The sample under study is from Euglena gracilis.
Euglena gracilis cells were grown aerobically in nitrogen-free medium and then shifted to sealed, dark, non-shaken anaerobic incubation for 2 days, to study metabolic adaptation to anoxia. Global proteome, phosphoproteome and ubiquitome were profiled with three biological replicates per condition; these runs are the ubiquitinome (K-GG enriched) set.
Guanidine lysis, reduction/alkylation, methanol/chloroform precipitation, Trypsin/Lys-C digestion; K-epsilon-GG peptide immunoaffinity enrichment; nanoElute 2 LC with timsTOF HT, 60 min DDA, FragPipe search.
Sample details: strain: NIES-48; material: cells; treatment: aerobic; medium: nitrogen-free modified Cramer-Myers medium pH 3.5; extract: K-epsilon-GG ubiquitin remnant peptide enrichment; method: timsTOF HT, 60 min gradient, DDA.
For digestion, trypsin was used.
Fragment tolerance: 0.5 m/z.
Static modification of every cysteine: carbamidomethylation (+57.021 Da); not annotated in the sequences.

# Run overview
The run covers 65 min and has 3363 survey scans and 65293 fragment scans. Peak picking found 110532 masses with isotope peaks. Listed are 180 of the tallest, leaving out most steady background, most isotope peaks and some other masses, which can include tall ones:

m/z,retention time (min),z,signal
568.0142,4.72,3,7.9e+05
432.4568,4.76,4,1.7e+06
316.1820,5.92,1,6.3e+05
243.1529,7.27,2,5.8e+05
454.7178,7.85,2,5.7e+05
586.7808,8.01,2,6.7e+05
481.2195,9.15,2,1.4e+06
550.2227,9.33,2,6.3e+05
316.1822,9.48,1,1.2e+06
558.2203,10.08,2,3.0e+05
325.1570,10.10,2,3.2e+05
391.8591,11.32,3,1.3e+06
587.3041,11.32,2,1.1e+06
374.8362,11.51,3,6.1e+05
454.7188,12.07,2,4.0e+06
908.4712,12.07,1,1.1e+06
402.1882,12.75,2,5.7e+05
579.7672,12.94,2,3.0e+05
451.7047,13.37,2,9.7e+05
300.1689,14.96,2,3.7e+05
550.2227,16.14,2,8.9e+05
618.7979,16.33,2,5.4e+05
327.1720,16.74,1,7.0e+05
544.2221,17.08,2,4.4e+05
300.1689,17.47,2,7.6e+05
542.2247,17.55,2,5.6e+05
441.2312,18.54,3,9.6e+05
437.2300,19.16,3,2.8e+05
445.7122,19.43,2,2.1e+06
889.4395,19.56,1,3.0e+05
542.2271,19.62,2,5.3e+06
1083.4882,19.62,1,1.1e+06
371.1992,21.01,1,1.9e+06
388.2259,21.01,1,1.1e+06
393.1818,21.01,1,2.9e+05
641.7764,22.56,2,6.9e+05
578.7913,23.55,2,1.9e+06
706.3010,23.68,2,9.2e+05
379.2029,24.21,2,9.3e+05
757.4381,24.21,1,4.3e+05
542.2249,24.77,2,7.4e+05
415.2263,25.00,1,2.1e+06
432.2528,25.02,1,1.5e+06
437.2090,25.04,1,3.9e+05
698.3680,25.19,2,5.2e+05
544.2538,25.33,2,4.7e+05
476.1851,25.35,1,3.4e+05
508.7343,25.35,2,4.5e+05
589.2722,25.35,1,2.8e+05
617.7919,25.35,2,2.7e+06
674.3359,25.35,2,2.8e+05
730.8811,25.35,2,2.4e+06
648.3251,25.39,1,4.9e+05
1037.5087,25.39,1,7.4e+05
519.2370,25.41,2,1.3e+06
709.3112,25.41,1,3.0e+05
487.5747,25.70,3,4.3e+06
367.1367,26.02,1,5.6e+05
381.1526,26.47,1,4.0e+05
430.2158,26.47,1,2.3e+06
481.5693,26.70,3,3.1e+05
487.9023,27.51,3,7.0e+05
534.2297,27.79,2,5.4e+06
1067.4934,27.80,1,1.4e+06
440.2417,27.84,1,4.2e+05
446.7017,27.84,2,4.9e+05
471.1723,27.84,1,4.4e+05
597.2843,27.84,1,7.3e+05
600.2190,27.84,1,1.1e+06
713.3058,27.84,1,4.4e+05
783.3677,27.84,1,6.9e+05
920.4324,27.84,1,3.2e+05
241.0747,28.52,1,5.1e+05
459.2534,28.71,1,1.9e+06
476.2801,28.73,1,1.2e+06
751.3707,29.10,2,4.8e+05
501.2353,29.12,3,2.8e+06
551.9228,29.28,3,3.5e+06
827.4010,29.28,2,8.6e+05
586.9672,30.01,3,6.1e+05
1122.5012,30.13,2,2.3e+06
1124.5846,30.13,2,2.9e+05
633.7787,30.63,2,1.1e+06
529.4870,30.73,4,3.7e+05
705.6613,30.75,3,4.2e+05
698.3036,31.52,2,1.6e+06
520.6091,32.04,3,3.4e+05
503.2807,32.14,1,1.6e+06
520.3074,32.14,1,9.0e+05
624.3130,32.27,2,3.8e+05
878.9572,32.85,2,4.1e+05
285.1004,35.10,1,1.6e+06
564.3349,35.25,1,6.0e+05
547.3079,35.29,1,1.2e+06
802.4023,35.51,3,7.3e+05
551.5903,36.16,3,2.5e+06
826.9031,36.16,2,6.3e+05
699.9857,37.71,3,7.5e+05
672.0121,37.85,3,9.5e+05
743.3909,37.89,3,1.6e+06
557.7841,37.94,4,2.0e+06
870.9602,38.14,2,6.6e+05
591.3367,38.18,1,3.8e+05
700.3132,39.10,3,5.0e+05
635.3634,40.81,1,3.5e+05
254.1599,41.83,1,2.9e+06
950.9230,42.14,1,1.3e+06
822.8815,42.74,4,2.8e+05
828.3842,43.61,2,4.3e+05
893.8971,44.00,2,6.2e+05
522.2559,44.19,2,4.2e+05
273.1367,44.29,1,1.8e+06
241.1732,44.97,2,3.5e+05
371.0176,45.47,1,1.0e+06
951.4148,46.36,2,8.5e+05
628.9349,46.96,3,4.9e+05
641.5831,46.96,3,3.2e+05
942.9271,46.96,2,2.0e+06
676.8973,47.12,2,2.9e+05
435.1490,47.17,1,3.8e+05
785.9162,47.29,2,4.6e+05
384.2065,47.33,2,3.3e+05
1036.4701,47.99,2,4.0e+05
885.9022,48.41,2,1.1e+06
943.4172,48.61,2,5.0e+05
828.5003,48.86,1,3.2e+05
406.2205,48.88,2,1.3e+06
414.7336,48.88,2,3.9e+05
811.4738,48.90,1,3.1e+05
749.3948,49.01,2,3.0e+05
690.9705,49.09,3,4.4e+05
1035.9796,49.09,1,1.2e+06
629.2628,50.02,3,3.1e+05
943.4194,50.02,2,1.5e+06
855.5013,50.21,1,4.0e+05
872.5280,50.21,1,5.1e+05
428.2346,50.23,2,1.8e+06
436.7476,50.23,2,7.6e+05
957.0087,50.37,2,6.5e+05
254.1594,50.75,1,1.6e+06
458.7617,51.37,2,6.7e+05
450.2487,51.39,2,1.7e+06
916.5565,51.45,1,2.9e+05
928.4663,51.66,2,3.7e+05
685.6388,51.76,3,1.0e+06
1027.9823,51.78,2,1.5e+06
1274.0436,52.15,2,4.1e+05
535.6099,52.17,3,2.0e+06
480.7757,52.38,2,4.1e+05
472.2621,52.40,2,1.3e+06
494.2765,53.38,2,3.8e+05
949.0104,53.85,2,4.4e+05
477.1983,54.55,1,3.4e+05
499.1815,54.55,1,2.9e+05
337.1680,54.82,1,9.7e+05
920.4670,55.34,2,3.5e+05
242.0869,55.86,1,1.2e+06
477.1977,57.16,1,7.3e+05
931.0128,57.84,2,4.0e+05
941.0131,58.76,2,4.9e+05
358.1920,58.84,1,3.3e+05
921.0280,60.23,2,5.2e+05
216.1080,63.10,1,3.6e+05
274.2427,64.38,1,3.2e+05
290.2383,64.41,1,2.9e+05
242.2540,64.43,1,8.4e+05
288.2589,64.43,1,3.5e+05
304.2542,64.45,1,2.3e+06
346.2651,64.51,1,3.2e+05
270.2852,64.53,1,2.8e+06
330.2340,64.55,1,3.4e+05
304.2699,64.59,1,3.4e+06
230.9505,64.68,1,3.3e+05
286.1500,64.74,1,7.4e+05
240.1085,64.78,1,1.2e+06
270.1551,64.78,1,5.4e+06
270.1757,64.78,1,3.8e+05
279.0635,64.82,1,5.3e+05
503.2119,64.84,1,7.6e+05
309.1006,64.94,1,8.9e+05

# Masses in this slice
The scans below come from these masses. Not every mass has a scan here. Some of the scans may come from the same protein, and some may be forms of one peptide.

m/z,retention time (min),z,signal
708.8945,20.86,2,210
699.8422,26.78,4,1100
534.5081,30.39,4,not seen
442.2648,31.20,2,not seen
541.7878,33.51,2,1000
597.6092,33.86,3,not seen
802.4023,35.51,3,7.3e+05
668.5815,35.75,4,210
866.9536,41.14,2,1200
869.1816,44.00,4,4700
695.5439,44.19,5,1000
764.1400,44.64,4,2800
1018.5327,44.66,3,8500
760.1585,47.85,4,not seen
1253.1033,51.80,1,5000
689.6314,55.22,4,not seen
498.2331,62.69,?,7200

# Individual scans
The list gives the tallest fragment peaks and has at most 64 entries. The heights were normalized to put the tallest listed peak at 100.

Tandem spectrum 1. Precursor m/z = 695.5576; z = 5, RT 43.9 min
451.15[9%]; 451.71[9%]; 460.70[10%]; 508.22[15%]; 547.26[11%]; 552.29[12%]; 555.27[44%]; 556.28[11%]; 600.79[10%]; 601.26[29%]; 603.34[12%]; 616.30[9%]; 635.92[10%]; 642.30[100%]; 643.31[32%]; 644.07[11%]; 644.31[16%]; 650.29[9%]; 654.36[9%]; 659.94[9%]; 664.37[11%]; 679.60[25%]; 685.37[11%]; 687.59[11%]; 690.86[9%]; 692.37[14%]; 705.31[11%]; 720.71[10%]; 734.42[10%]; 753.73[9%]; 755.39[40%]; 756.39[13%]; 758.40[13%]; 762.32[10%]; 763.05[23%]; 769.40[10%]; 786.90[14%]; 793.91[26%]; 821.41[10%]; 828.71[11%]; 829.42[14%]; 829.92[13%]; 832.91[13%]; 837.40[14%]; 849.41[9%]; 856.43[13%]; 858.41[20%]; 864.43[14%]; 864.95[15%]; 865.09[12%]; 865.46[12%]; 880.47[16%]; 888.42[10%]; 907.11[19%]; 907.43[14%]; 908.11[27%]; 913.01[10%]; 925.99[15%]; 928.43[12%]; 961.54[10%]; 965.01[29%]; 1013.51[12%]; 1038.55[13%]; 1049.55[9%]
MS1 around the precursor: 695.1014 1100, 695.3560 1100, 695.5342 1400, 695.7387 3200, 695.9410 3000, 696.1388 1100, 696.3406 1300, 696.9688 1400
Peptide matches:
- IQEHAGSYTNVYIKQVKTGITEEEISGFFGK 90%
Protein: Polyadenylate-binding protein (PABP1A, A0AA51UB21, Euglena gracilis)
Fragment matches: 555.27 -> y5; 642.30 -> y6; 755.39 -> y7; 1013.51 -> y9; 508.22 -> b4; 705.31 -> b7-H2O; 556.28 -> y5 isotope; 643.31 -> y6 isotope; 756.39 -> y7 isotope

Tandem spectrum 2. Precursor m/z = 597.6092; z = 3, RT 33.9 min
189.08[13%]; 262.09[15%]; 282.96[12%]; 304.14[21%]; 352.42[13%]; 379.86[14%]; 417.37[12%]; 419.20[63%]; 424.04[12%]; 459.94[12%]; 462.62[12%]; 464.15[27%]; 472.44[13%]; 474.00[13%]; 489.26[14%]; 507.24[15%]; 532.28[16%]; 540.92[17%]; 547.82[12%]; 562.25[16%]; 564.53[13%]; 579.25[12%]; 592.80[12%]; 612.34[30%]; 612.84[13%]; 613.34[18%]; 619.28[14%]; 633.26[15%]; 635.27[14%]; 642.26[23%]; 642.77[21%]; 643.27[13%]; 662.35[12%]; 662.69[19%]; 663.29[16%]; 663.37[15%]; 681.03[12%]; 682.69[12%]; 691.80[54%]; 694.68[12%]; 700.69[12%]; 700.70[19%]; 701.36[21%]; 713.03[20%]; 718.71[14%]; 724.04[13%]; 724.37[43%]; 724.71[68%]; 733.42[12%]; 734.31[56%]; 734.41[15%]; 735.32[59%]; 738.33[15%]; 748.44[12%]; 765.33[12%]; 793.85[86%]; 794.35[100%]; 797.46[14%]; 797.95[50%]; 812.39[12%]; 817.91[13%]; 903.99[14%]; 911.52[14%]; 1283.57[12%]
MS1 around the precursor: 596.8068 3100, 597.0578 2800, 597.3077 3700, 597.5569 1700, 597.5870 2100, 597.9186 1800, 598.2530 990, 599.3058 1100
Peptide matches:
- GFGFVCFK(+114.04)DAESANK 99%
Protein: Polyadenylate-binding protein (PABP1A, A0AA51UB21, Euglena gracilis)
Fragment matches: 419.20 -> y4; 619.28 -> y6; 734.31 -> y7; 562.25 -> y9^2; 1283.57 -> y10; 642.26 -> y10^2; 691.80 -> y11^2; 765.33 -> y12^2; 794.35 -> y13^2; 262.09 -> b3

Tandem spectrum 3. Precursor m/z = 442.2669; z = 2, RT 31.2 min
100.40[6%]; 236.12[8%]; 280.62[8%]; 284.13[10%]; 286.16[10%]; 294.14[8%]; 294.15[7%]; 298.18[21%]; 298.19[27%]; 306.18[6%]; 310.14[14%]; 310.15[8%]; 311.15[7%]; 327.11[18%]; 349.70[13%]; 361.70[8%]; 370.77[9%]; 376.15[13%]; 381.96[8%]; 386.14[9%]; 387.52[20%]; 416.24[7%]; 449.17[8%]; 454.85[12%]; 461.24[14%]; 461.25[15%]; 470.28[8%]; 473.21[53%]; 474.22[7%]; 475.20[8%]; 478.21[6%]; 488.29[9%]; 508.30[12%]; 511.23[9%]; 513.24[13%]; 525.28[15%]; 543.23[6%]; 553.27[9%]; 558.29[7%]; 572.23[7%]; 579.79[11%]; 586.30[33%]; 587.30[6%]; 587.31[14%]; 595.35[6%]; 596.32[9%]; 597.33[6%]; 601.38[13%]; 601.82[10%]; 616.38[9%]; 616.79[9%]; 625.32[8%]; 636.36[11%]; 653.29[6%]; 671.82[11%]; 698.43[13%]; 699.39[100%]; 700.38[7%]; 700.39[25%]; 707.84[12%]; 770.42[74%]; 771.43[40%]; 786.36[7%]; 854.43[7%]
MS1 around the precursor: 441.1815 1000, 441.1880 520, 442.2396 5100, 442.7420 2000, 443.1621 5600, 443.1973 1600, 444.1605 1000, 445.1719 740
Peptide matches:
- IALIYYK 90%
Protein: Large ribosomal subunit protein uL2c (rpl2, P19165, Euglena gracilis)
Fragment matches: 310.14 -> y2; 473.21 -> y3; 586.30 -> y4; 699.39 -> y5; 770.42 -> y6; 298.19 -> b3; 474.22 -> y3 isotope; 587.30 -> y4 isotope; 700.38 -> y5 isotope; 771.43 -> y6 isotope

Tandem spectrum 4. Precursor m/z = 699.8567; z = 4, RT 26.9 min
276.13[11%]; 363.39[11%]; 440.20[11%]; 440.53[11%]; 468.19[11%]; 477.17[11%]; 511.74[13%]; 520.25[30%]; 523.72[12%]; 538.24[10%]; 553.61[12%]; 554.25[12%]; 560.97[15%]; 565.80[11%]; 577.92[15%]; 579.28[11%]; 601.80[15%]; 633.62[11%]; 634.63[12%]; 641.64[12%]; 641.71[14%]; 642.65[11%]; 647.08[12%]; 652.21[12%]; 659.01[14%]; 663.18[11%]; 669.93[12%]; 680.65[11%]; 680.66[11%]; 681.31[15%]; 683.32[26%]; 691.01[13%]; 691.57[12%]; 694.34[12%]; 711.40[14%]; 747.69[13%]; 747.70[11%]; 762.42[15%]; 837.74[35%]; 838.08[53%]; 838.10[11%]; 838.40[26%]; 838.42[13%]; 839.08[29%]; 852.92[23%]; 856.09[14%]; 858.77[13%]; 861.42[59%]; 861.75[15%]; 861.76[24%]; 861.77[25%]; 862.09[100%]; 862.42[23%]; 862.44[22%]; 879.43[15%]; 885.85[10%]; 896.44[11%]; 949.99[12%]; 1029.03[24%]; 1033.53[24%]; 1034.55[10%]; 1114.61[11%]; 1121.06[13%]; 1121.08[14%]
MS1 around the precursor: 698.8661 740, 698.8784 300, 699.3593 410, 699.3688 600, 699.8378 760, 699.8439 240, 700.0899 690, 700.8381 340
Peptide matches: no confident match

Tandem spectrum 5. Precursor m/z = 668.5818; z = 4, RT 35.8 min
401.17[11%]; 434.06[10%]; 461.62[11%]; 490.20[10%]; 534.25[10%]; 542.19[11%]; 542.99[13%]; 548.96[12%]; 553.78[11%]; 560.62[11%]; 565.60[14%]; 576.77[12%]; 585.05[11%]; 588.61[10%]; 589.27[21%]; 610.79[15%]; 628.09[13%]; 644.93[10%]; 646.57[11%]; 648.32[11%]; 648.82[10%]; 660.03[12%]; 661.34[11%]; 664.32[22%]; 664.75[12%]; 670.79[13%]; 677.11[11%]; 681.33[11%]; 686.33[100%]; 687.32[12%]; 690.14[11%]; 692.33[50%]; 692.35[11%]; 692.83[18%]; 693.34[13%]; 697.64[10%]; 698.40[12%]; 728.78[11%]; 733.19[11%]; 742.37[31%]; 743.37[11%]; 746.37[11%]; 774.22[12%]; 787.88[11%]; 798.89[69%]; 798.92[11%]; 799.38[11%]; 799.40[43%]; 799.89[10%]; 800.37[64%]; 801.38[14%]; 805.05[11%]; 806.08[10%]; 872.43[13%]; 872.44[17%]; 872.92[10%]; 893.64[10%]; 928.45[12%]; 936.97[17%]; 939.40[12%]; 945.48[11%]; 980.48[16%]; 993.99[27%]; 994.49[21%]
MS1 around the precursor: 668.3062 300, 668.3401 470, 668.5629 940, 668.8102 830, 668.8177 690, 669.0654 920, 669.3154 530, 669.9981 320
Peptide matches:
- DAVTRRSLSYAYVNFQNPVDAER 90%
Protein: Polyadenylate-binding protein (PABP1A, A0AA51UB21, Euglena gracilis)
Fragment matches: 490.20 -> y4; 589.27 -> y5; 686.33 -> y6; 800.37 -> y7; 928.45 -> y8; 644.93 -> y11^2; 610.79 -> b11^2; 692.33 -> b12^2; 742.37 -> b13^2; 798.89 -> b14^2; 872.44 -> b15^2; 681.33 -> b6-H2O; 687.32 -> y6 isotope; 801.38 -> y7 isotope

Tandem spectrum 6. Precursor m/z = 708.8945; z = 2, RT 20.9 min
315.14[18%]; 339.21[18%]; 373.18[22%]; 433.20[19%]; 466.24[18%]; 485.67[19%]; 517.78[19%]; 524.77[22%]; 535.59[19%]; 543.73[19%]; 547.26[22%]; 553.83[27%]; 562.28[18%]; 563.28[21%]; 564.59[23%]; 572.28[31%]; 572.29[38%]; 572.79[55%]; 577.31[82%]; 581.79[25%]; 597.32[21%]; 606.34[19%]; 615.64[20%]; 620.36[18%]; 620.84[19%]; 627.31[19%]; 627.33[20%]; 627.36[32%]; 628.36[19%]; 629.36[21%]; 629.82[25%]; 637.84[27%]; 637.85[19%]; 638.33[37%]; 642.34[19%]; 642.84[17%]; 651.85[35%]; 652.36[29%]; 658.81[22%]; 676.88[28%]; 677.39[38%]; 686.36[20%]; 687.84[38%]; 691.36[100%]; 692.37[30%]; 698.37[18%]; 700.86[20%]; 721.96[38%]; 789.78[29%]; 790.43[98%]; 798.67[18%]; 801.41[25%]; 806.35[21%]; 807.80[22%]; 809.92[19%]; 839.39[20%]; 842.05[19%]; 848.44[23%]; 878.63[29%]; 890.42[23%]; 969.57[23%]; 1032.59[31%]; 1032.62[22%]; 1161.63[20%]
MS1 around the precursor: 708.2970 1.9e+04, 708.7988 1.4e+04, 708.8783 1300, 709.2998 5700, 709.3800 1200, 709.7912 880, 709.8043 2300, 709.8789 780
Peptide matches:
- AAIEK(+114.04)VNGM(+15.99)LLK 99%
Protein: Polyadenylate-binding protein (PABP1A, A0AA51UB21, Euglena gracilis)
Fragment matches: 373.18 -> y3; 577.31 -> y5; 691.36 -> y6; 790.43 -> y7; 1032.59 -> y8; 1161.63 -> y9; 638.33 -> y10^2; 627.36 -> b5; 692.37 -> y6 isotope

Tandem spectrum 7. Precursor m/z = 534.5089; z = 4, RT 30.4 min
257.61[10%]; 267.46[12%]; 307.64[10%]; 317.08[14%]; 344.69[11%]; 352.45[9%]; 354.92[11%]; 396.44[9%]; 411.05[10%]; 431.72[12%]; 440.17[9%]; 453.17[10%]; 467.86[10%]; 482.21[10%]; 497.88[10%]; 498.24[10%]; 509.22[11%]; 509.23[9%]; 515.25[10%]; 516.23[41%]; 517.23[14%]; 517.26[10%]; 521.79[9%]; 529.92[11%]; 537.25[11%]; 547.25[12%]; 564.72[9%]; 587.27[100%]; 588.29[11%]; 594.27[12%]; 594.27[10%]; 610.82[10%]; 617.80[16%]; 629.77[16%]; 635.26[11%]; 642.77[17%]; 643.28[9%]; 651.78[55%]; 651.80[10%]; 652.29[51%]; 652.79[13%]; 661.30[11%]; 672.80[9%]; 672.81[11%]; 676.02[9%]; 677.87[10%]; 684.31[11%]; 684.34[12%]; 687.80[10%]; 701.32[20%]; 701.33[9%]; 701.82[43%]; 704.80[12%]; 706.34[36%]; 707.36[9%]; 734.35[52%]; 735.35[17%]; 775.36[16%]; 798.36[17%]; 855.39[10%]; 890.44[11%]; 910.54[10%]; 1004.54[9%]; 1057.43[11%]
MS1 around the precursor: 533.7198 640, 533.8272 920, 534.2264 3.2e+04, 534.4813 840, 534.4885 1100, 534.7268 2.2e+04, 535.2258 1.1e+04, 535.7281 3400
Peptide matches:
- DRPFAFVDFK(+114.04)NHDDAVK 99%
Protein: Polyadenylate-binding protein (PABP1A, A0AA51UB21, Euglena gracilis)
Fragment matches: 547.25 -> y5; 684.34 -> y6; 798.36 -> y7; 594.27 -> y9^2; 651.78 -> y10^2; 701.82 -> y11^2; 775.36 -> y12^2; 516.23 -> b4; 587.27 -> b5; 734.35 -> b6; 498.24 -> b4-H2O; 706.34 -> a6; 517.23 -> b4 isotope; 588.29 -> b5 isotope; 735.35 -> b6 isotope

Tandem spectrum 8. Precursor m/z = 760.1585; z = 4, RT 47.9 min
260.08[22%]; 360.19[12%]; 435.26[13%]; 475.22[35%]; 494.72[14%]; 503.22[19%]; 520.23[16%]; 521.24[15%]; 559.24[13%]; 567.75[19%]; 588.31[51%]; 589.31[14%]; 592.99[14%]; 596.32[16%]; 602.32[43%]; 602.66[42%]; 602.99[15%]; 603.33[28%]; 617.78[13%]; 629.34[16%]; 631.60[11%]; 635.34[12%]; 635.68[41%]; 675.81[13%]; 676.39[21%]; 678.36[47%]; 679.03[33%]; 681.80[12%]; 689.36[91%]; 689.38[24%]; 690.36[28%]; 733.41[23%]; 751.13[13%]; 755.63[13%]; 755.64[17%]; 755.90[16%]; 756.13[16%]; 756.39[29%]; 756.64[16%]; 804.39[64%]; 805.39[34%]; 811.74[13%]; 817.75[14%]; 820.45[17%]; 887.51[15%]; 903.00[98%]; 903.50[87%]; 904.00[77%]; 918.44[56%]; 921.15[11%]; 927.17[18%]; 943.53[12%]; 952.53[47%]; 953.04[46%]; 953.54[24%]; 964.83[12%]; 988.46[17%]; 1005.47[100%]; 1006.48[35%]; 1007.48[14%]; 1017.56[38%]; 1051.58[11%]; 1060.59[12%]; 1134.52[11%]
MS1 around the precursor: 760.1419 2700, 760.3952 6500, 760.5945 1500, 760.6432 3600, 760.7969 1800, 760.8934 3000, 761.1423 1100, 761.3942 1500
Peptide matches:
- MQIFVKTLTGKTITLEVESNDTIDNVK 99%
Protein: Ubiquitin-ribosomal protein eL40 fusion protein (A0A7L5NVQ0, Euglena gracilis)
Fragment matches: 360.19 -> y3; 475.22 -> y4; 588.31 -> y5; 689.36 -> y6; 804.39 -> y7; 918.44 -> y8; 1005.47 -> y9; 1134.52 -> y10; 567.75 -> y10^2; 681.80 -> y12^2; 927.17 -> y25^3; 260.08 -> b2; 520.23 -> b4; 903.00 -> b16^2; 602.66 -> b16^3; 952.53 -> b17^2; 635.68 -> b17^3; 1017.56 -> b18^2; 678.36 -> b18^3; 1060.59 -> b19^2; 817.75 -> b22^3; 964.83 -> b26^3; 1051.58 -> b19-H2O^2; 820.45 -> a7; 503.22 -> b4-NH3 or y9^2; 943.53 -> b8-H2O or b17-H2O^2; 988.46 -> y18^2 or y9-NH3; 755.64 -> parent-H2O^4; 589.31 -> y5 isotope; 805.39 -> y7 isotope; 1006.48 -> y9 isotope

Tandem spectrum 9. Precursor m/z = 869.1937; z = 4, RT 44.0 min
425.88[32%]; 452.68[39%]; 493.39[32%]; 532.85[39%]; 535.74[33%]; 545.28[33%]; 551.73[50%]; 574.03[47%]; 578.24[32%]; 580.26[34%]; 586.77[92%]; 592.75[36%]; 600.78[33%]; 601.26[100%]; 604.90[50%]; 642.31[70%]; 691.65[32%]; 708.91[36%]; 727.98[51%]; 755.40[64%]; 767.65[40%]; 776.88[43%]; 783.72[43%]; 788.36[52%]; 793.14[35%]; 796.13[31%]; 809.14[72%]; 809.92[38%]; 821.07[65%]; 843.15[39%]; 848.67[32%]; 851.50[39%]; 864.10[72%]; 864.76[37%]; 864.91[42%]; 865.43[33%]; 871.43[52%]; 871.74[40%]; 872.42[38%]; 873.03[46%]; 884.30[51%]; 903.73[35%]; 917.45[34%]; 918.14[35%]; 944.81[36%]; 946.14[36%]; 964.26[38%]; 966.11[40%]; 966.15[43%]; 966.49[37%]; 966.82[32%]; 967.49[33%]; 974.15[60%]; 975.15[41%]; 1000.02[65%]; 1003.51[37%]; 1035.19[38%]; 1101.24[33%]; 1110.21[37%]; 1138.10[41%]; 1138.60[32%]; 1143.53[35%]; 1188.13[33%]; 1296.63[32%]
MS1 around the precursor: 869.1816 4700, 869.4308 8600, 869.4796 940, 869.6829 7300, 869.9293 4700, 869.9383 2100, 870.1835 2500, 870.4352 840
Peptide matches:
- IQEHAGSYTNVYIKQVKTGITEEEISGFFGK 90%
Protein: Polyadenylate-binding protein (PABP1A, A0AA51UB21, Euglena gracilis)
Fragment matches: 642.31 -> y6; 755.40 -> y7; 884.30 -> y8; 871.43 -> y16^2

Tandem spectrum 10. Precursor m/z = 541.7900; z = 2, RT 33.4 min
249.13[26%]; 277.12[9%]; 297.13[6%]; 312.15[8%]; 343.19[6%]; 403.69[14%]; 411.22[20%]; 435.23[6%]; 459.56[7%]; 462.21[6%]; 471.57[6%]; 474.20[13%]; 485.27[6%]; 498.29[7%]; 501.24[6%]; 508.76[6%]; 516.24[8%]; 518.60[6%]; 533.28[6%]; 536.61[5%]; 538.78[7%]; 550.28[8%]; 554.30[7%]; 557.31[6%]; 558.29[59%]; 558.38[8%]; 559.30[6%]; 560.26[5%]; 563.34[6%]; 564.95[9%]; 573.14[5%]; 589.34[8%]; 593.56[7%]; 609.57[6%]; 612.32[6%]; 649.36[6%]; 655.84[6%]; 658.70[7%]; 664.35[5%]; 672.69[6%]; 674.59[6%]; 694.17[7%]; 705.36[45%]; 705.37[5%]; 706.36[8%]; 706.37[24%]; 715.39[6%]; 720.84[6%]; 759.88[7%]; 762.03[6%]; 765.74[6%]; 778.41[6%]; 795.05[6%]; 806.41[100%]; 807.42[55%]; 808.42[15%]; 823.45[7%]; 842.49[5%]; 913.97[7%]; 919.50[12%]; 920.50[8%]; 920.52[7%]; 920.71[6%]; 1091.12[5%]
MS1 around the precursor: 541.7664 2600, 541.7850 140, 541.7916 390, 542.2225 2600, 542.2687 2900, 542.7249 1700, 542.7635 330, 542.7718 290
Peptide matches:
- YLTFFVHR 99%
Protein: Large ribosomal subunit protein uL2c (rpl2, P19165, Euglena gracilis)
Fragment matches: 312.15 -> y2; 411.22 -> y3; 558.29 -> y4; 705.36 -> y5; 806.41 -> y6; 403.69 -> y6^2; 919.50 -> y7; 277.12 -> b2; 249.13 -> a2; 807.42 -> y6 isotope; 920.50 -> y7 isotope

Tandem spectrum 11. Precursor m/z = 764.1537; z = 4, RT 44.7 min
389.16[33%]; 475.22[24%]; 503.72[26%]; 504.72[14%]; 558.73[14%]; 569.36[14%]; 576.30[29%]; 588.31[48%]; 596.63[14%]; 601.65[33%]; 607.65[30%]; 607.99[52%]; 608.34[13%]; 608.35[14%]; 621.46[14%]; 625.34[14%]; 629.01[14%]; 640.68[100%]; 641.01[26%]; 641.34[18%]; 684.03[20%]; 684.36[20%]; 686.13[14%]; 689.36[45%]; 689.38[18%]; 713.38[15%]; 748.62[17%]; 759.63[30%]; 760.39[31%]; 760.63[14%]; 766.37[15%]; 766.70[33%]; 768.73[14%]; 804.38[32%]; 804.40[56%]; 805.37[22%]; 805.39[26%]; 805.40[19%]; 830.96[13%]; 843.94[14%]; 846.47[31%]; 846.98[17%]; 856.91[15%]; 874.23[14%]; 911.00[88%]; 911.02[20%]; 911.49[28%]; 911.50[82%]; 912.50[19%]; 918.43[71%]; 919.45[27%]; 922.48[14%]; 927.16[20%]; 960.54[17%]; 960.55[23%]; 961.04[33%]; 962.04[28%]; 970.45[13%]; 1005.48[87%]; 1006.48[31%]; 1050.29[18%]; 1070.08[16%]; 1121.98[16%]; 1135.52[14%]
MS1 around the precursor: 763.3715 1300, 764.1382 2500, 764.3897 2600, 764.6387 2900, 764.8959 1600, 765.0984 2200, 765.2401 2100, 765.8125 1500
Relative to scan 8, this peptide measures about 15.98 Da heavier. The peaks in common include scan 8's y4, y5, y6, y7, y8 and y9. Moved by the same mass, divided by the ion's charge: scan 8's b16^2 to 911.00, b16^3 to 607.99.
Peptide matches:
- M(+15.99)QIFVKTLTGKTITLEVESNDTIDNVK 90%
Protein: Ubiquitin-ribosomal protein eL40 fusion protein (A0A7L5NVQ0, Euglena gracilis)
Fragment matches: 475.22 -> y4; 588.31 -> y5; 689.36 -> y6; 804.40 -> y7; 918.43 -> y8; 1005.48 -> y9; 389.16 -> b3; 1135.52 -> b10; 846.98 -> b15^2; 911.00 -> b16^2; 607.99 -> b16^3; 961.04 -> b17^2; 640.68 -> y17^3 or b17^3; 759.63 -> parent-H2O^4; 805.37 -> y7 isotope; 919.45 -> y8 isotope; 1006.48 -> y9 isotope

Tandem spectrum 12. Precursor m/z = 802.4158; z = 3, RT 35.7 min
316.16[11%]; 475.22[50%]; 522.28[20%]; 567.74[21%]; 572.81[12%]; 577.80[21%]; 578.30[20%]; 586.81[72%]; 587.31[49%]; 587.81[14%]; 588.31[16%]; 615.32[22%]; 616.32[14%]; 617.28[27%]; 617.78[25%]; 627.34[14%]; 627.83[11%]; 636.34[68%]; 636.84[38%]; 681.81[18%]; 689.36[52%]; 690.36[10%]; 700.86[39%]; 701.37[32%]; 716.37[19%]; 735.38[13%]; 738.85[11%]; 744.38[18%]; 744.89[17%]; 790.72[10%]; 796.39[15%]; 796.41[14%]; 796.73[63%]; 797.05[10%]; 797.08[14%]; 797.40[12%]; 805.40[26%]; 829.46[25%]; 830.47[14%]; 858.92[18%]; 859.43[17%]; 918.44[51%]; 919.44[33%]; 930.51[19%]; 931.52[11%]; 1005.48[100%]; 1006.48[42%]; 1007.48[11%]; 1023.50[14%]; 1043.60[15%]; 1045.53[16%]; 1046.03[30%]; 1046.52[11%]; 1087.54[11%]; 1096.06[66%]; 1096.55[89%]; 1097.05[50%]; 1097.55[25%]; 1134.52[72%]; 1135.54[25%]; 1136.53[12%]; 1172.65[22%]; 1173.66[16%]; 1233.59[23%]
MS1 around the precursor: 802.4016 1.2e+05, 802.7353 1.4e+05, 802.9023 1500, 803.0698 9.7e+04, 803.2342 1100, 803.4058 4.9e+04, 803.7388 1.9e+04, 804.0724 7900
Compared with scan 8, this peptide measures about 632.38 Da lighter. Shared peaks include that scan's y4, y5, y6, y8, y9, y10, y10^2 and y12^2. Moved by the same mass, divided by the ion's charge: that scan's b16^2 to 586.81 (b10^2 here), b17^2 to 636.34 (b11^2 here), b19^2 to 744.38 (b13^2 here).
Peptide matches:
- TLTGK(+114.04)TITLEVESNDTIDNVK 99%
Protein: Ubiquitin-ribosomal protein eL40 fusion protein (A0A7L5NVQ0, Euglena gracilis)
Fragment matches: 475.22 -> y4; 588.31 -> y5; 689.36 -> y6; 918.44 -> y8; 1005.48 -> y9; 1134.52 -> y10; 567.74 -> y10^2; 1233.59 -> y11; 617.28 -> y11^2; 681.81 -> y12^2; 738.85 -> y13^2; 1046.03 -> y18^2; 1096.55 -> y19^2; 316.16 -> b3; 615.32 -> b5; 716.37 -> b6; 829.46 -> b7; 930.51 -> b8; 1043.60 -> b9; 522.28 -> b9^2; 1172.65 -> b10; 586.81 -> b10^2; 636.34 -> b11^2; 700.86 -> b12^2; 744.38 -> b13^2; 858.92 -> b15^2; 1023.50 -> b18^2; 577.80 -> b10-H2O^2; 627.34 -> b11-H2O^2; 735.38 -> b13-H2O^2; 796.73 -> parent-H2O^3; 690.36 -> y6 isotope; 830.47 -> b7 isotope; 919.44 -> y8 isotope; 931.52 -> b8 isotope; 1006.48 -> y9 isotope; 1135.54 -> y10 isotope; 1173.66 -> b10 isotope

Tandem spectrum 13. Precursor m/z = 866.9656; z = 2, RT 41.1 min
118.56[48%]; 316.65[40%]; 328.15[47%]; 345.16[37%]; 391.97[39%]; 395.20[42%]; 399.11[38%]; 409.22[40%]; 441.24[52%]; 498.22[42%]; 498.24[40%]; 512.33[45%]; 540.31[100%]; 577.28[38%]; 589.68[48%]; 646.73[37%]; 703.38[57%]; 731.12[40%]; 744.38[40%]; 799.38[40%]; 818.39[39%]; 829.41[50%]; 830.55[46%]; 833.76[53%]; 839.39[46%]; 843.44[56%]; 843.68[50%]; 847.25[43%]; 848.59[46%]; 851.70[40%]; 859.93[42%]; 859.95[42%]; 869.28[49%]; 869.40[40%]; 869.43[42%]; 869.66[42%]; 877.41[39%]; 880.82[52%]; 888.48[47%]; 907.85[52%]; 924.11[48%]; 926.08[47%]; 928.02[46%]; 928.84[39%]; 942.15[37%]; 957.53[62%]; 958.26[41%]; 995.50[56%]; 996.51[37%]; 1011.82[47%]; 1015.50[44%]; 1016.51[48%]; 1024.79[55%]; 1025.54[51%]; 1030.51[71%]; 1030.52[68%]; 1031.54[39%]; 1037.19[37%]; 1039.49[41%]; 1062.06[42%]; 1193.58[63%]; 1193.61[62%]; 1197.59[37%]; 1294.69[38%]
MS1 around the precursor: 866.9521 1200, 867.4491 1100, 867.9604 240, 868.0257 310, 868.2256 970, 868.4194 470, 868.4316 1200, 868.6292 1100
Peptide matches:
- ILDVVYNATNNELVR 90%
Protein: 40S ribosomal protein S8 (A0A7L5NU62, Euglena gracilis)
Fragment matches: 744.38 -> y6; 1030.51 -> y9; 1193.58 -> y10; 441.24 -> b4; 540.31 -> b5; 703.38 -> b6; 888.48 -> b8; 799.38 -> b7-H2O

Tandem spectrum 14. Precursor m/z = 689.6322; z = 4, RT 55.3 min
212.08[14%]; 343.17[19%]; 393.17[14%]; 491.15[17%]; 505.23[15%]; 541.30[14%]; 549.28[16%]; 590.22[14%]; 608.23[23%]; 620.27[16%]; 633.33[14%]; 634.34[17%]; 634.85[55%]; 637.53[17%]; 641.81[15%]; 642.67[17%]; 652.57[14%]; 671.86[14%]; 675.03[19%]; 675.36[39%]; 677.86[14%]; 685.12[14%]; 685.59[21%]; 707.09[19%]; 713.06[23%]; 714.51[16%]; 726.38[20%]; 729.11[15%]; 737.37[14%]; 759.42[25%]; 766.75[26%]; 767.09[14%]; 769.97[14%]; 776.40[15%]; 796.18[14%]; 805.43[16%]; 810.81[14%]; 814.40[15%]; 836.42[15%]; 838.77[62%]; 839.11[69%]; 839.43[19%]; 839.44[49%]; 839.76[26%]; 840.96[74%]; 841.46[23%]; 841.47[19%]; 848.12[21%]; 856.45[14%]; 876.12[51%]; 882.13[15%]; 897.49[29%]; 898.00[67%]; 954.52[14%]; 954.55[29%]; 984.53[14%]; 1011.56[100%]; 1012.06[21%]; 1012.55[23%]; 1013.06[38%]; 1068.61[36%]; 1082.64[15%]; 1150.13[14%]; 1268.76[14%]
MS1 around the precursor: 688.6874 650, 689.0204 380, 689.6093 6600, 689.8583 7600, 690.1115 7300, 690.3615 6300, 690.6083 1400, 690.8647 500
Peptide matches:
- LQTDYLDILYLHWPARPIPVFGK 99%
Protein: Aldo/keto reductase (Q27SQ2, Euglena gracilis)
Fragment matches: 984.53 -> y9; 541.30 -> y10^2; 634.85 -> y11^2; 759.42 -> y13^2; 840.96 -> y14^2; 898.00 -> y15^2; 954.55 -> y16^2; 1011.56 -> y17^2; 675.03 -> y17^3; 1068.61 -> y18^2; 1150.13 -> y19^2; 767.09 -> y19^3; 805.43 -> y20^3; 839.11 -> y21^3; 343.17 -> b3; 737.37 -> b18^3

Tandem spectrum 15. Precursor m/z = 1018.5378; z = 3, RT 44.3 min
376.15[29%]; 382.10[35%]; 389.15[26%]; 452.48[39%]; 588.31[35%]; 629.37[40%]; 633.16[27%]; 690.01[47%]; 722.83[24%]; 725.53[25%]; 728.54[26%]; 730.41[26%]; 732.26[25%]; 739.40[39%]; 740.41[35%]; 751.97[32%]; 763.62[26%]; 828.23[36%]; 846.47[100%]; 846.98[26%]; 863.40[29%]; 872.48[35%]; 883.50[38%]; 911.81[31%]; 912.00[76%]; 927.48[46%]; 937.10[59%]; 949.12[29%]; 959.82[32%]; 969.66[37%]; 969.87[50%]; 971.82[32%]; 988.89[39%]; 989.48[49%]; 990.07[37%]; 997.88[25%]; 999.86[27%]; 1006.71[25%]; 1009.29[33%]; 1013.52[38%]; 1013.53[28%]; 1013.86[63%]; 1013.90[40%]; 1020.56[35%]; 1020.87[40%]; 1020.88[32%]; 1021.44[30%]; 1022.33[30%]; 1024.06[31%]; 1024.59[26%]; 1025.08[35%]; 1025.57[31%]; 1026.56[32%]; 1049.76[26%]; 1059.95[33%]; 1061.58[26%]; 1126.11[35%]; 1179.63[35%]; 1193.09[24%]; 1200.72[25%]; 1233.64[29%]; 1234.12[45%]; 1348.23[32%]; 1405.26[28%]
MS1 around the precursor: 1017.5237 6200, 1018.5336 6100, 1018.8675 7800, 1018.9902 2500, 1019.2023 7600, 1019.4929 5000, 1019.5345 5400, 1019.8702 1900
The same neutral mass as scan 11, at another charge and at about the same time. The peaks in common include that scan's b3, b15^2 and y5.
Peptide matches:
- M(+15.99)QIFVKTLTGKTITLEVESNDTIDNVK 90%
Protein: Ubiquitin-ribosomal protein eL40 fusion protein (A0A7L5NVQ0, Euglena gracilis)
Fragment matches: 588.31 -> y5; 1233.64 -> y11; 988.89 -> y18^2; 389.15 -> b3; 763.62 -> b6; 739.40 -> b13^2; 846.98 -> b15^2; 1025.08 -> b18^2; 1234.12 -> b22^2; 937.10 -> b25^3; 1061.58 -> b9-NH3; 969.87 -> y26^3 or b26^3

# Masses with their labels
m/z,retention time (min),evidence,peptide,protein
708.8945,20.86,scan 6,AAIEK(+114.04)VNGM(+15.99)LLK,PABP1A
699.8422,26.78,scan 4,unknown,-
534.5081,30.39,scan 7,DRPFAFVDFK(+114.04)NHDDAVK,PABP1A
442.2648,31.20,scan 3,IALIYYK,rpl2
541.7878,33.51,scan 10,YLTFFVHR,rpl2
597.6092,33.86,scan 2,GFGFVCFK(+114.04)DAESANK,PABP1A
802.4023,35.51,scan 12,TLTGK(+114.04)TITLEVESNDTIDNVK,Ubiquitin-ribosomal protein eL40 fusion protein (A0A7L5NVQ0)
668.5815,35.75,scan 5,DAVTRRSLSYAYVNFQNPVDAER,PABP1A
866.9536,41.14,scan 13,ILDVVYNATNNELVR,40S ribosomal protein S8 (A0A7L5NU62)
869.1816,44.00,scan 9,IQEHAGSYTNVYIKQVKTGITEEEISGFFGK,PABP1A
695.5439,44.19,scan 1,IQEHAGSYTNVYIKQVKTGITEEEISGFFGK,PABP1A
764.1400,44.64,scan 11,M(+15.99)QIFVKTLTGKTITLEVESNDTIDNVK,Ubiquitin-ribosomal protein eL40 fusion protein (A0A7L5NVQ0)
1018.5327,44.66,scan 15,M(+15.99)QIFVKTLTGKTITLEVESNDTIDNVK,Ubiquitin-ribosomal protein eL40 fusion protein (A0A7L5NVQ0)
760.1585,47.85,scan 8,MQIFVKTLTGKTITLEVESNDTIDNVK,Ubiquitin-ribosomal protein eL40 fusion protein (A0A7L5NVQ0)
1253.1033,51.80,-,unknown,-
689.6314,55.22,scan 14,LQTDYLDILYLHWPARPIPVFGK,Aldo/keto reductase (Q27SQ2)
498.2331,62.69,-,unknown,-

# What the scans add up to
- Scans 1, 2, 5, 6, 7 and 9: 5 peptides of Polyadenylate-binding protein (PABP1A, A0AA51UB21, Euglena gracilis). These scans cover residues 45-67, 154-165, 181-211, 226-242 and 338-352 of its 619 residues.
- Scans 3 and 10: 2 peptides of Large ribosomal subunit protein uL2c (rpl2, P19165, Euglena gracilis). These scans cover residues 32-39 and 91-97 of its 277 residues.
- Scans 8, 11, 12 and 15: 2 peptides of Ubiquitin-ribosomal protein eL40 fusion protein (A0A7L5NVQ0, Euglena gracilis). These scans cover residues 1-27 of its 157 residues.